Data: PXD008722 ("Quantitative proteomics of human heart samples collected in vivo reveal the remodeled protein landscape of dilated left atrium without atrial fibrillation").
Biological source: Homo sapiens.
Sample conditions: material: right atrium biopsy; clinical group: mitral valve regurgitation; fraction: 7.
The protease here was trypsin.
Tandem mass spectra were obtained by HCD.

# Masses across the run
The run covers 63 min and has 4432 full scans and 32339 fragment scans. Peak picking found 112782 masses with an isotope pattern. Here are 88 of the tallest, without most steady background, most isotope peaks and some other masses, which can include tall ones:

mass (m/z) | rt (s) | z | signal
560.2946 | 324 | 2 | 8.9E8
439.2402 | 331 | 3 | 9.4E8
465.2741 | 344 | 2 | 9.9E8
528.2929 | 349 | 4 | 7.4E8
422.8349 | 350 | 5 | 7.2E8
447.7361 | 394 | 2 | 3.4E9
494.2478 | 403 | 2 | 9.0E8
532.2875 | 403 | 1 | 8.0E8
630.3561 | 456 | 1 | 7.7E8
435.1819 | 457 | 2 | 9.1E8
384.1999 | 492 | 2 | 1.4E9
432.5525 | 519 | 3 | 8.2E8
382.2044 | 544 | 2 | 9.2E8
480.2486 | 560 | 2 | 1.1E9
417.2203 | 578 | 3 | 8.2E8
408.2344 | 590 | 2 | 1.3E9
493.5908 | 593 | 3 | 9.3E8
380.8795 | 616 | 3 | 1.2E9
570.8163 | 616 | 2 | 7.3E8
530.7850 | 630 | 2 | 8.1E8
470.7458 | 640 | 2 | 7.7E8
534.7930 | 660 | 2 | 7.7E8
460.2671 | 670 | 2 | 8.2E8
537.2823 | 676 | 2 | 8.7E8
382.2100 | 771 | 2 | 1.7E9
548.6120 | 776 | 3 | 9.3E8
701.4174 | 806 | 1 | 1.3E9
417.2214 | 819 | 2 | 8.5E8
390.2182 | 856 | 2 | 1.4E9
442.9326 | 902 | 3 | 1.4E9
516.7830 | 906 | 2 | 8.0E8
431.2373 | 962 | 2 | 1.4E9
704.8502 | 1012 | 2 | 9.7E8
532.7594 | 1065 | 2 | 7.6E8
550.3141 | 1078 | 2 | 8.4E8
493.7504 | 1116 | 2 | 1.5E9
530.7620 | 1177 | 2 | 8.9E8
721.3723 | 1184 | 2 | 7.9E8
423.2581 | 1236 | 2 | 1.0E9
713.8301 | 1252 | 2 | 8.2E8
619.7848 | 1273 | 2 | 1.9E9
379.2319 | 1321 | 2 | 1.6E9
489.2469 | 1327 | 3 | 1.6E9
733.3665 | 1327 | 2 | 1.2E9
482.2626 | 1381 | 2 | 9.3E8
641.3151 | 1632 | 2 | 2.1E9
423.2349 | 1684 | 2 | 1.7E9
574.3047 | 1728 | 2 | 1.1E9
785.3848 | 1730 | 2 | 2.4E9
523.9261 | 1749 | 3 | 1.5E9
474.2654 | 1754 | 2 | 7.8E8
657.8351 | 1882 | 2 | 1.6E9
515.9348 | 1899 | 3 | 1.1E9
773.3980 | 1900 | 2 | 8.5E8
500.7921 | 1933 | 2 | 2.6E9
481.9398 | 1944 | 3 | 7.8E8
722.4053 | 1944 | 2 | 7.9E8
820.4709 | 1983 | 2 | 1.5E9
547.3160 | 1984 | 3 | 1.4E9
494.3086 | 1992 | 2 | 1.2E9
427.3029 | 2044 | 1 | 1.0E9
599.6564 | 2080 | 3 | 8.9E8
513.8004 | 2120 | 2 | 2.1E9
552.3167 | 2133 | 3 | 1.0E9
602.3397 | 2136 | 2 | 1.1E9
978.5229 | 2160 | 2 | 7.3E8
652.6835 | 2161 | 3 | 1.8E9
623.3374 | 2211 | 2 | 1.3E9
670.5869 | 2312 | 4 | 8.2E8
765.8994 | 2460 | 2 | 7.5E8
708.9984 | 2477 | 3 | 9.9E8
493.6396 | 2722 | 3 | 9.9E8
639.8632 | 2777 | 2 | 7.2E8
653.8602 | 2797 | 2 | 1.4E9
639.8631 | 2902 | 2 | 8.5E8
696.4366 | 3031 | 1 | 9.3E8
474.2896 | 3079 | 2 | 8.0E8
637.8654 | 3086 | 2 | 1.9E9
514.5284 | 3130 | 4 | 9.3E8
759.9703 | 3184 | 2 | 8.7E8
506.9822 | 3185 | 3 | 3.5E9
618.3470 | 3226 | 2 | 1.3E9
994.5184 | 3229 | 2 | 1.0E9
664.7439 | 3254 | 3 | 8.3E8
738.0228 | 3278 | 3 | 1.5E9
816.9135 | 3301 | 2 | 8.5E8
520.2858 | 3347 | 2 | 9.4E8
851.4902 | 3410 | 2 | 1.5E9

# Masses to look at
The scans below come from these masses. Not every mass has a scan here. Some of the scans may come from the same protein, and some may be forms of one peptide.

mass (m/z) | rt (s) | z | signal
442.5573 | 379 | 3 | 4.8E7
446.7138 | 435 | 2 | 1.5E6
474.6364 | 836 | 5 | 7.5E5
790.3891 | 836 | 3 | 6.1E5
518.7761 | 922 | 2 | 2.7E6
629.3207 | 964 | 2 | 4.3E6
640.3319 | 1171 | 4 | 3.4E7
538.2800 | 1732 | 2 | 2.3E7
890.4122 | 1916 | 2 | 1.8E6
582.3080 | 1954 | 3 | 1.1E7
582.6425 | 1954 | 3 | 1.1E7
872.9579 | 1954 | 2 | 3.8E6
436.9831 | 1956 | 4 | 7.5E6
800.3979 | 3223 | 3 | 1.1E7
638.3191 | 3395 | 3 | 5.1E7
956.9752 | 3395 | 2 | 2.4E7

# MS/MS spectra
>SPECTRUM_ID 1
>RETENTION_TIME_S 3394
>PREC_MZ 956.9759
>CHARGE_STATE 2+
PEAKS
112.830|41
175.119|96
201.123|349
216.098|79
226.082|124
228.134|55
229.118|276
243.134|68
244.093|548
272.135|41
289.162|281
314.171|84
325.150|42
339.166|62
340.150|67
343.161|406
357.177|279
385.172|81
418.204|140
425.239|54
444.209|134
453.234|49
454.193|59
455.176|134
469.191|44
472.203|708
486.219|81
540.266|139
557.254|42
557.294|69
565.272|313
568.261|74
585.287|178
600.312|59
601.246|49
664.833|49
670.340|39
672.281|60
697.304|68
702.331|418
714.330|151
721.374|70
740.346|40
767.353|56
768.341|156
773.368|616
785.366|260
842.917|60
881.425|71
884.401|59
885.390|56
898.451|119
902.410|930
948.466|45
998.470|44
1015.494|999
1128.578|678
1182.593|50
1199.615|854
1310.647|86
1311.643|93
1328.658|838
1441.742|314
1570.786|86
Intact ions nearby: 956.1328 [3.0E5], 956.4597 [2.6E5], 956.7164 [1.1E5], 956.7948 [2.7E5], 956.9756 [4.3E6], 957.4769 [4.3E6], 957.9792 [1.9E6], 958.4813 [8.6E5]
Best candidate: DLNELQ(deam)ALIEAHFENR
Estimated confidence: confident
Protein: Troponin T, cardiac muscle (TNNT2, P45379)
Ion assignments: y1 175.119 | a2 201.123 | int(NE-CO) 216.098 | int(NE-H2O) 226.082 | int(LN) 228.134 | b2 229.118 | int(EL) 243.134 | int(NE) 244.093 | y2-NH3 272.135 | y2 289.162 | int(LQ(deam)A) 314.171 | b3-H2O 325.150 | int(LNE-H2O) 339.166 | b3 343.161 | int(LNE) 357.177 | y3 418.204 | a4 444.209 | b4-H2O 454.193 | b4-NH3 455.176 | b4 472.203 | int(NELQ(deam)) 486.219 | a5 557.294 | y4 565.272 | b5-NH3 568.261 | b5 585.287 | y10++ 600.312 | y11++ 664.833 | b6-NH3 697.304 | y5 702.331 | b6 714.330 | y12++ 721.374 | b7-H2O 767.353 | b7-NH3 768.341 | y6 773.368 | b7 785.366 | y14++ 842.917 | b8-NH3 881.425 | y7-H2O 884.401 | y7-NH3 885.390 | b8 898.451 | y7 902.410 | parent-NH3++ 948.466 | y8-NH3 998.470 | y8 1015.494 | y9 1128.578 | y10-NH3 1182.593 | y10 1199.615 | y11-H2O 1310.647 | y11-NH3 1311.643 | y11 1328.658 | y12 1441.742 | y13 1570.786

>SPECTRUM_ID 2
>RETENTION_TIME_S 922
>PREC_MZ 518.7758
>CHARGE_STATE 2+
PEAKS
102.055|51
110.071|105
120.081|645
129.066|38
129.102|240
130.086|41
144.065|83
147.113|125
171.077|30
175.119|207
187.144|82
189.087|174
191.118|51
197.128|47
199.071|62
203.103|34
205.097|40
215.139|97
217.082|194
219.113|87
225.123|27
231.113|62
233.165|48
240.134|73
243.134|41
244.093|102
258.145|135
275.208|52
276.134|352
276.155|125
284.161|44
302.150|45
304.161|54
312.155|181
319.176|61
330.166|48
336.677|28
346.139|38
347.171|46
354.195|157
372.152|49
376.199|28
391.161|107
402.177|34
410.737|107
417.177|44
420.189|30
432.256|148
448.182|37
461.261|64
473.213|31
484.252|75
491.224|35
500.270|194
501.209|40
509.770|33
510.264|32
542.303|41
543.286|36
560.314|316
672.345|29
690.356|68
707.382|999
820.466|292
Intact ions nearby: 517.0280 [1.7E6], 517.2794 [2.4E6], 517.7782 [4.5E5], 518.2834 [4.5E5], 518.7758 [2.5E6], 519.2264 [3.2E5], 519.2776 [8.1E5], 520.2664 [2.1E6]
Best candidate: DTIFQKER
Estimated confidence: confident
Protein: Protein kinase C delta type (PRKCD, Q05655)
Ion assignments: immonium E 102.055 | immonium F 120.081 | y1 175.119 | int(TI-CO) 187.144 | a2 189.087 | int(TI-H2O) 197.128 | b2-H2O 199.071 | int(TI) 215.139 | b2 217.082 | int(KE-H2O) 240.134 | int(KE) 258.145 | int(FQ) 276.134 | y2 304.161 | b3-H2O 312.155 | b3 330.166 | y5++ 354.195 | y6++ 410.737 | y3 432.256 | y7++ 461.261 | parent-H2O++ 509.770 | parent-NH3++ 510.264 | y4-H2O 542.303 | y4-NH3 543.286 | y4 560.314 | y5-NH3 690.356 | y5 707.382 | y6 820.466

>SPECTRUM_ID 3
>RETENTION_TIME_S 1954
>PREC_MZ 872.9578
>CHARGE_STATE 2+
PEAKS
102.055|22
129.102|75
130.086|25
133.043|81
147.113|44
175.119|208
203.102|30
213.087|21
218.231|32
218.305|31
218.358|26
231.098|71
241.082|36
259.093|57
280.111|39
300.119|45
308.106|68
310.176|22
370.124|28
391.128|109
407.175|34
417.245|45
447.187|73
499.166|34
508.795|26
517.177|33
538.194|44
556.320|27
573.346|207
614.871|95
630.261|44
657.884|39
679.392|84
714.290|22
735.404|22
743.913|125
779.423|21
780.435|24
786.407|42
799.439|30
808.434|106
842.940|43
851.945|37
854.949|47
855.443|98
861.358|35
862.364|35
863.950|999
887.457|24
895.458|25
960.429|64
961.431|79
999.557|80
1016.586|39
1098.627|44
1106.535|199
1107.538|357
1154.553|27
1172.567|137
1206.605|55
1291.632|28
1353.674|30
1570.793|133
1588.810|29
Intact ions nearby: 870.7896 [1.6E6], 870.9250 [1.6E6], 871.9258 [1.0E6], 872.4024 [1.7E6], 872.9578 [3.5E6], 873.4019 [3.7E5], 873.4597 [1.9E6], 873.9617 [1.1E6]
Best candidate: EEEELVSLKDRIER
Estimated confidence: confident
Protein: Troponin T, cardiac muscle (TNNT2, P45379)
Ion assignments: a1 102.055 | y1 175.119 | a2 231.098 | b2-H2O 241.082 | b2 259.093 | b3-H2O 370.124 | y3 417.245 | b4-H2O 499.166 | y8++ 508.795 | b4 517.177 | y4-NH3 556.320 | y4 573.346 | y10++ 614.871 | b5 630.261 | y11++ 679.392 | y12-NH3++ 735.404 | y12++ 743.913 | y6-NH3 799.439 | y13++ 808.434 | parent-H2O++ 863.950 | y8-NH3 999.557 | y8 1016.586 | y9-NH3 1098.627 | b10-H2O 1154.553 | b10 1172.567 | b13 1570.793
Looks chimeric with: TEC(cam)FVPDDKEEFVK/2 at m/z 871.90, with y1 147.113 | b3 391.128 | b4 538.194 | y6 779.423 | y9 1106.535

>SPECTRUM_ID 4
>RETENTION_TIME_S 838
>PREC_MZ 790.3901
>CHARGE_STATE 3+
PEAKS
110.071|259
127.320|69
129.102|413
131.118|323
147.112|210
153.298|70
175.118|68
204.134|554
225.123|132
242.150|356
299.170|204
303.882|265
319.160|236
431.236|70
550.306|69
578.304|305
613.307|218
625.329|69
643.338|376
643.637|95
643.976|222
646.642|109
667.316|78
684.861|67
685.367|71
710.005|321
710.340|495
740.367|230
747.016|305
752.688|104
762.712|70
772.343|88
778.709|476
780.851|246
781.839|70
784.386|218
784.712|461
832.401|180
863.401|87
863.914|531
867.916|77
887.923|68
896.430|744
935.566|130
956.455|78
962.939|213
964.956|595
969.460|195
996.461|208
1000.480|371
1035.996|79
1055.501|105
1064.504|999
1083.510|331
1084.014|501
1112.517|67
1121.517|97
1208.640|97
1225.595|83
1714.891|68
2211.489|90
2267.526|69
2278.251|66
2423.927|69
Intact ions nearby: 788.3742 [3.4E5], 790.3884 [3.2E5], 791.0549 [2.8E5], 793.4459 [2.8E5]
Best candidate: LQGAAHGASC(cam)AHSRPPQPNIDGK
Estimated confidence: confident
Protein: Cingulin-like protein 1 (CGNL1, Q0VF96)
Ion assignments: immonium H 110.071 | y1-H2O 129.102 | y1 147.112 | y2 204.134 | b2-NH3 225.123 | b2 242.150 | b3 299.170 | y3 319.160 | a6 550.306 | b6 578.304 | y6-H2O 625.329 | y6 643.338 | y21+++ 710.005 | y21+++ iso1 710.340 | y22+++ 752.688 | parent-H2O+++ 784.386 | parent-NH3+++ 784.712 | y15++ 832.401 | b17++ 863.914 | y16++ 867.916 | y17-NH3++ 887.923 | y17++ 896.430 | y18-NH3++ 956.455 | y18++ 964.956 | b19++ 969.460 | y19++ 1000.480 | y20++ 1035.996 | y21-H2O++ 1055.501 | y21++ 1064.504 | b21++ 1083.510 | b21++ iso1 1084.014 | y11 1208.640

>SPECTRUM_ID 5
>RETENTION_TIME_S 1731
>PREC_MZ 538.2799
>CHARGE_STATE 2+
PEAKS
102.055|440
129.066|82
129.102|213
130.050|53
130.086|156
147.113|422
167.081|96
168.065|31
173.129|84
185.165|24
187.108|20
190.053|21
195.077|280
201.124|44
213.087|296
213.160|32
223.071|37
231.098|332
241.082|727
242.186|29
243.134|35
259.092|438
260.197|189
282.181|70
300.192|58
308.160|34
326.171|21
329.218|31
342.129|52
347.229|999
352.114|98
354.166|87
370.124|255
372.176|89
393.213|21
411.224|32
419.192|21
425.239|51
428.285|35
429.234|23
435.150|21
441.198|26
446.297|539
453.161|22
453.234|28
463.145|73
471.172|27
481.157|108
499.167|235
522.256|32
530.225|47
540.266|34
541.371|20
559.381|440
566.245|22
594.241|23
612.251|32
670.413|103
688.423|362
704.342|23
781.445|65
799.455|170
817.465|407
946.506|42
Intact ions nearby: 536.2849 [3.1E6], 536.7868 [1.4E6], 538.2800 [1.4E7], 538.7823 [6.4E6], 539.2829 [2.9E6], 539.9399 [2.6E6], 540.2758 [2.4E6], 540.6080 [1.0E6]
Best candidate: EEEELVSLK
Estimated confidence: confident
Protein: Troponin T, cardiac muscle (TNNT2, P45379)
Ion assignments: a1 102.055 | y1-H2O 129.102 | y1-NH3 130.086 | y1 147.113 | int(SL-CO) 173.129 | int(LV-CO) 185.165 | int(VS) 187.108 | int(SL) 201.124 | int(LV) 213.160 | a2 231.098 | b2-H2O 241.082 | y2-H2O 242.186 | int(EL) 243.134 | b2 259.092 | y2 260.197 | int(LVS-H2O) 282.181 | int(LVS) 300.192 | y3-H2O 329.218 | y3 347.229 | int(EEL-H2O) 354.166 | b3-H2O 370.124 | int(EEL) 372.176 | y4-H2O 428.285 | int(ELVS) 429.234 | y4 446.297 | b4-H2O 499.167 | y5-H2O 541.371 | y5 559.381 | b5-H2O 612.251 | y6-H2O 670.413 | y6 688.423 | y7-H2O 799.455 | y7 817.465 | y8 946.506

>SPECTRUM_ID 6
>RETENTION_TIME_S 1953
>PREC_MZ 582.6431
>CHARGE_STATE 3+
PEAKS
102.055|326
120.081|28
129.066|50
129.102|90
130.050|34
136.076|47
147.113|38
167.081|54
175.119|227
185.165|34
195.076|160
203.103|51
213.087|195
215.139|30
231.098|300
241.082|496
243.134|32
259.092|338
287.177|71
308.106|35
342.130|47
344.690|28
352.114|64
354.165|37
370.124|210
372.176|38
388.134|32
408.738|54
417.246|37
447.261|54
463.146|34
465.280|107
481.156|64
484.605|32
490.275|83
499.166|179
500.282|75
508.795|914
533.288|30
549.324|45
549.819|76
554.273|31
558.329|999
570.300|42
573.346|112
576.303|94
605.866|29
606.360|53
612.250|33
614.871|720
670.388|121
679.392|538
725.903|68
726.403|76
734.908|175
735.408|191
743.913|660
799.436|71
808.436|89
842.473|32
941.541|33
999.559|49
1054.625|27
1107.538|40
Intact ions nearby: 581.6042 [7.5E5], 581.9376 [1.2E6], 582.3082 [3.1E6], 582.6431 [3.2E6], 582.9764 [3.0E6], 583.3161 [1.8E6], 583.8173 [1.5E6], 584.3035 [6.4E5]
Best candidate: EEEELVSLKDRIER as its M+1 isotope
Estimated confidence: confident
Protein: Troponin T, cardiac muscle (TNNT2, P45379)
Ion assignments: a1 102.055 | y1 175.119 | int(EL-CO) 215.139 | a2 231.098 | b2-H2O 241.082 | int(EL) 243.134 | b2 259.092 | y4++ 287.177 | y5++ 344.690 | int(EEL-H2O) 354.165 | b3-H2O 370.124 | int(EEL) 372.176 | b3 388.134 | y6++ 408.738 | y3 417.246 | y7++ 465.280 | b4-H2O 499.166 | y8-NH3++ 500.282 | y8++ 508.795 | y9-H2O++ 549.324 | y9-NH3++ 549.819 | y9++ 558.329 | y4 573.346 | parent-H2O+++ 576.303 | y10-H2O++ 605.866 | y10-NH3++ 606.360 | b5-H2O 612.250 | y10++ 614.871 | y11-H2O++ 670.388 | y11++ 679.392 | y12-H2O++ 734.908 | y12-NH3++ 735.408 | y12++ 743.913 | y6-NH3 799.436 | y13++ 808.436 | y8-NH3 999.559

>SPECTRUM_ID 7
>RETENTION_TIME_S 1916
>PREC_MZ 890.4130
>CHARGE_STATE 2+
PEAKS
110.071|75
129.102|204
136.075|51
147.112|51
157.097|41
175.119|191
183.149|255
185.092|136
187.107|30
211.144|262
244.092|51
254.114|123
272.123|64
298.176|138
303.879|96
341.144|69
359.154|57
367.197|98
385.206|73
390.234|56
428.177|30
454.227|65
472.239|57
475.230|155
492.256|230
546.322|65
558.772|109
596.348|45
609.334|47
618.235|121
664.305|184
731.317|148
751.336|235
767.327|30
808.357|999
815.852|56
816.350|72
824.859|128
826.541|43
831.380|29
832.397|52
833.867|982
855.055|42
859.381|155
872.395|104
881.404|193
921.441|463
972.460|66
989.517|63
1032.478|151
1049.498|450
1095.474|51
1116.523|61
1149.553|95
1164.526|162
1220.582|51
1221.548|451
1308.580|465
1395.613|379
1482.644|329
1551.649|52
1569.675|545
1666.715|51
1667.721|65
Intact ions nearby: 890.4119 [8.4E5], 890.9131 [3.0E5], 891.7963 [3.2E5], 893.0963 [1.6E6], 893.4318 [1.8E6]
Best candidate: LPSSSSGDQLGSGDW(diox)VR
Estimated confidence: fairly confident
Protein: Beta-sarcoglycan (SGCB, Q16585)
Ion assignments: int(PS-CO) 157.097 | y1 175.119 | a2 183.149 | int(PS) 185.092 | b2 211.144 | int(DQ) 244.092 | int(PSS-H2O) 254.114 | int(PSS) 272.123 | b3 298.176 | int(PSSS) 359.154 | b4-H2O 367.197 | b4 385.206 | b5-H2O 454.227 | b5 472.239 | y3-NH3 475.230 | y3 492.256 | y5 664.305 | b8 731.317 | y6 751.336 | y7 808.357 | y16-H2O++ 824.859 | a9 831.380 | y16++ 833.867 | b9 859.381 | parent-H2O++ 881.404 | y8 921.441 | b10 972.460 | y9-NH3 1032.478 | y9 1049.498 | b12 1116.523 | y10 1164.526 | y11 1221.548 | y12 1308.580 | y13 1395.613 | y14 1482.644 | y15 1569.675 | y16 1666.715 | y16 iso1 1667.721

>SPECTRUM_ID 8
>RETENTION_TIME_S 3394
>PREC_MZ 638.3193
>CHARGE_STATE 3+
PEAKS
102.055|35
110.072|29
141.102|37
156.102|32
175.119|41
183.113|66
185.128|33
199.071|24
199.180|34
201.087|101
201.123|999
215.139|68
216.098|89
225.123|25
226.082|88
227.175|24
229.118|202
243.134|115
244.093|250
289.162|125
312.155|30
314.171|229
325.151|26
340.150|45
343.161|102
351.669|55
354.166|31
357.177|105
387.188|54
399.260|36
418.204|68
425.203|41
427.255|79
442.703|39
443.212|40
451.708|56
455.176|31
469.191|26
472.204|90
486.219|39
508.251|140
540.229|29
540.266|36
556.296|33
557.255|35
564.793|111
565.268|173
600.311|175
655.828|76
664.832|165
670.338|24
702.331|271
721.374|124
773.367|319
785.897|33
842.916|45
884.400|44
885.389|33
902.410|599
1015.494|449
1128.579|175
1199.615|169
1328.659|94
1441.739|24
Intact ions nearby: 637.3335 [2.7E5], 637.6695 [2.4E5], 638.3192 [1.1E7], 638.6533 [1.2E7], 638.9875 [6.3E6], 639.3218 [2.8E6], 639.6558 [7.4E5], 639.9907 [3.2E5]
Same neutral mass as scan 1, in a different charge state and at about the same time. The peaks in common include scan 1's y9, y10, y10++, y11, y11++, y12, y12++ and y14++.
Best candidate: DLNELQ(deam)ALIEAHFENR
Estimated confidence: confident
Protein: Troponin T, cardiac muscle (TNNT2, P45379)
Ion assignments: immonium E 102.055 | immonium H 110.072 | y1 175.119 | int(AL) 185.128 | int(LI-CO) 199.180 | int(Q(deam)A) 201.087 | a2 201.123 | int(EL-CO) 215.139 | int(NE-CO) 216.098 | int(EL-H2O) 225.123 | int(NE-H2O) 226.082 | int(LI) 227.175 | b2 229.118 | int(EL) 243.134 | int(NE) 244.093 | y2 289.162 | int(LQ(deam)A) 314.171 | b3-H2O 325.151 | b3 343.161 | y5++ 351.669 | int(LNE) 357.177 | y6++ 387.188 | y3 418.204 | int(LQ(deam)AL) 427.255 | y7-H2O++ 442.703 | int(ELQ(deam)A) 443.212 | y7++ 451.708 | b4-NH3 455.176 | b4 472.204 | int(NELQ(deam)) 486.219 | y8++ 508.251 | y9++ 564.793 | y4 565.268 | y10++ 600.311 | y11-H2O++ 655.828 | y11++ 664.832 | y5 702.331 | y12++ 721.374 | y6 773.367 | y13++ 785.897 | y14++ 842.916 | y7-H2O 884.400 | y7-NH3 885.389 | y7 902.410 | y8 1015.494 | y9 1128.579 | y10 1199.615 | y11 1328.659 | y12 1441.739

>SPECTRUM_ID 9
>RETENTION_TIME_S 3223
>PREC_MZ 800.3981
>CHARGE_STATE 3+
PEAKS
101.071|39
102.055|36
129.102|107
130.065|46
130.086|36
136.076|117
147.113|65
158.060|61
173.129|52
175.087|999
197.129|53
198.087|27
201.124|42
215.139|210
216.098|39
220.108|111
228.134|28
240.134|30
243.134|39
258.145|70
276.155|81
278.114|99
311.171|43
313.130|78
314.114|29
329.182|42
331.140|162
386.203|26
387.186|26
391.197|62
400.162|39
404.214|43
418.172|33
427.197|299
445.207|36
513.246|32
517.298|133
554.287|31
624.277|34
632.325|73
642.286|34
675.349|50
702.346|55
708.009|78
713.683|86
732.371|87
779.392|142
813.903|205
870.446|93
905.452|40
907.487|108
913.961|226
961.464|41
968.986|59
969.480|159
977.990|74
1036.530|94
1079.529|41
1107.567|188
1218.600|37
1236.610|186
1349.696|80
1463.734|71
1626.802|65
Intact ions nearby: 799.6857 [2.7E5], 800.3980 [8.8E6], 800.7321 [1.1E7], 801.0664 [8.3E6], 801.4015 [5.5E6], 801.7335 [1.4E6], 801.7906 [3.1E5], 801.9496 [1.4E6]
Best candidate: ELW(ox)QSIYNLEAEKFDLQEK
Estimated confidence: fairly confident
Protein: Troponin T, cardiac muscle (TNNT2, P45379)
Ion assignments: immonium Q 101.071 | a1 102.055 | y1-H2O 129.102 | y1-NH3 130.086 | immonium Y 136.076 | y1 147.113 | int(SI-CO) 173.129 | int(QS-H2O) 198.087 | int(SI) 201.124 | a2 215.139 | int(QS) 216.098 | int(NL) 228.134 | b2 243.134 | y2-H2O 258.145 | y2 276.155 | int(YN) 278.114 | int(QSI-H2O) 311.171 | int(QSI) 329.182 | int(W(ox)Q) 331.140 | y3-H2O 386.203 | y3-NH3 387.186 | int(IYN) 391.197 | int(W(ox)QS-H2O) 400.162 | y3 404.214 | int(W(ox)QS) 418.172 | b3-H2O 427.197 | b3 445.207 | y4 517.298 | y9++ 554.287 | y5 632.325 | b5-H2O 642.286 | y11++ 675.349 | y12++ 732.371 | y6 779.392 | y13++ 813.903 | y14++ 870.446 | y15-NH3++ 905.452 | y7 907.487 | y15++ 913.961 | y16-H2O++ 968.986 | y16-NH3++ 969.480 | y16++ 977.990 | y8 1036.530 | y9 1107.567 | y10-H2O 1218.600 | y10 1236.610 | y11 1349.696 | y12 1463.734 | y13 1626.802

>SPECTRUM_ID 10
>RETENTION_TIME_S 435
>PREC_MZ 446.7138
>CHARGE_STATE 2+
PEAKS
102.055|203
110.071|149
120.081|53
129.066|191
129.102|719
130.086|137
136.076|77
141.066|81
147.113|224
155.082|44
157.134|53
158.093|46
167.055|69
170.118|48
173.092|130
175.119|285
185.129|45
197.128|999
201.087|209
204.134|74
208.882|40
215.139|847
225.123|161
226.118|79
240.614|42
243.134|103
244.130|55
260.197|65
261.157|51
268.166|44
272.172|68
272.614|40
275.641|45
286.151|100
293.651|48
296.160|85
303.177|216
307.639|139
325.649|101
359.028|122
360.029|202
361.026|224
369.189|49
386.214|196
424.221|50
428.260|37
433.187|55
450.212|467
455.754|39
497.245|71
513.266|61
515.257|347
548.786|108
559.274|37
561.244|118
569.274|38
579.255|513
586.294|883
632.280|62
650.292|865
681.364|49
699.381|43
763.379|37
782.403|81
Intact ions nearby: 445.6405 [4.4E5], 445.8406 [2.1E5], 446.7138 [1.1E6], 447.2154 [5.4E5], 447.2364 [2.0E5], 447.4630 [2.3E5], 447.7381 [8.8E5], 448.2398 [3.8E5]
Best candidate: ELAEM(ox)QR
Estimated confidence: confident
Protein: Cingulin-like protein 1 (CGNL1, Q0VF96)
Ion assignments: a1 102.055 | y1-NH3 158.093 | y1 175.119 | a2 215.139 | b2-H2O 225.123 | b2 243.134 | y2-NH3 286.151 | y5-CH4SO++ 293.651 | b3-H2O 296.160 | y2 303.177 | y5++ 325.649 | y3-CH4SO 386.214 | y3-NH3 433.187 | y3 450.212 | y4-CH4SO 515.257 | y4-H2O 561.244 | y4 579.255 | y5-CH4SO 586.294 | y5-H2O 632.280 | y5 650.292 | y6-CH4SO 699.381 | y6 763.379

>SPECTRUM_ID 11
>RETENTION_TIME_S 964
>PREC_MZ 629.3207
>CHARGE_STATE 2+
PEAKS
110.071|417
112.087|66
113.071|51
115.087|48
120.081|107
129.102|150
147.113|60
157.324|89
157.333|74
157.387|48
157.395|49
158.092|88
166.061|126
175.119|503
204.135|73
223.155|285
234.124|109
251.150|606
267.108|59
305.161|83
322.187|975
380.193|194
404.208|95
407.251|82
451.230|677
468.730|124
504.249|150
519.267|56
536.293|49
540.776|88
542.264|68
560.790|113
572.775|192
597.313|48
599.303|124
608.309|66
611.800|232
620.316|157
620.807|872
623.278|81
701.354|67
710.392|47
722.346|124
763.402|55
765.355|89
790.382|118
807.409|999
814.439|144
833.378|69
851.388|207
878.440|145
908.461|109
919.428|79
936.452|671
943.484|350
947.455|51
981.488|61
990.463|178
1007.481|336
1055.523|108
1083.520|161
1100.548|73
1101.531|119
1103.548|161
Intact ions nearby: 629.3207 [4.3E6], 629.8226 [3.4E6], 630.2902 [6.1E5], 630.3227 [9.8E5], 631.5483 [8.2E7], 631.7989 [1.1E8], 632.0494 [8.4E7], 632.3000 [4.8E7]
Best candidate: HLREVGDEFR
Estimated confidence: confident
Protein: GDP-fucose protein O-fucosyltransferase 2 (POFUT2, Q9Y2G5)
Ion assignments: immonium H 110.071 | immonium R-NH3 112.087 | immonium F 120.081 | y1-NH3 158.092 | y1 175.119 | a2 223.155 | b2 251.150 | y2-NH3 305.161 | y2 322.187 | b7++ 404.208 | b3 407.251 | y3 451.230 | b8++ 468.730 | y8++ 504.249 | b4-NH3 519.267 | b4 536.293 | b9++ 542.264 | y9++ 560.790 | parent-H2O++ 620.316 | parent-NH3++ 620.807 | y5 623.278 | y6 722.346 | b7-NH3 790.382 | b7 807.409 | y7-H2O 833.378 | y7 851.388 | a8 908.461 | b8-NH3 919.428 | b8 936.452 | y8-NH3 990.463 | y8 1007.481 | a9 1055.523 | b9 1083.520 | y9-NH3 1103.548

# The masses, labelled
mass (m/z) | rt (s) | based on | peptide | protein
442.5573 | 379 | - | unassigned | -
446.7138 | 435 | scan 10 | ELAEM(ox)QR | CGNL1
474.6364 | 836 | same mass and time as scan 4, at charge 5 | LQGAAHGASC(cam)AHSRPPQPNIDGK | CGNL1
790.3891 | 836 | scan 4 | LQGAAHGASC(cam)AHSRPPQPNIDGK | CGNL1
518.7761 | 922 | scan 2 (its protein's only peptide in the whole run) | DTIFQKER | PRKCD (rests on one peptide)
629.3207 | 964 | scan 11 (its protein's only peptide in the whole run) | HLREVGDEFR | POFUT2 (rests on one peptide)
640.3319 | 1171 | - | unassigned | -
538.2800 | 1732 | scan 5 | EEEELVSLK | TNNT2
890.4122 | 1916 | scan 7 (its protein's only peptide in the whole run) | LPSSSSGDQLGSGDW(diox)VR | SGCB (rests on one peptide)
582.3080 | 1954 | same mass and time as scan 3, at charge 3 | EEEELVSLKDRIER | TNNT2
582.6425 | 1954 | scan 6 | EEEELVSLKDRIER as its M+1 isotope | TNNT2
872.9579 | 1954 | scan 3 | EEEELVSLKDRIER | TNNT2
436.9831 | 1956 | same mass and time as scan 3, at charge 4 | EEEELVSLKDRIER | TNNT2
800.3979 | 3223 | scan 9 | ELW(ox)QSIYNLEAEKFDLQEK | TNNT2
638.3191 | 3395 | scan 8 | DLNELQ(deam)ALIEAHFENR | TNNT2
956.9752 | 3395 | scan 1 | DLNELQ(deam)ALIEAHFENR | TNNT2

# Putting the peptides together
- Scans 1, 3, 5, 6, 8 and 9: 4 peptides of Troponin T, cardiac muscle (TNNT2, P45379). These scans cover residues 108-123, 126-139 and 245-263 of its 298 residues.
- Scans 4 and 10: 2 peptides of Cingulin-like protein 1 (CGNL1, Q0VF96). These scans cover residues 447-469 and 985-991 of its 1302 residues.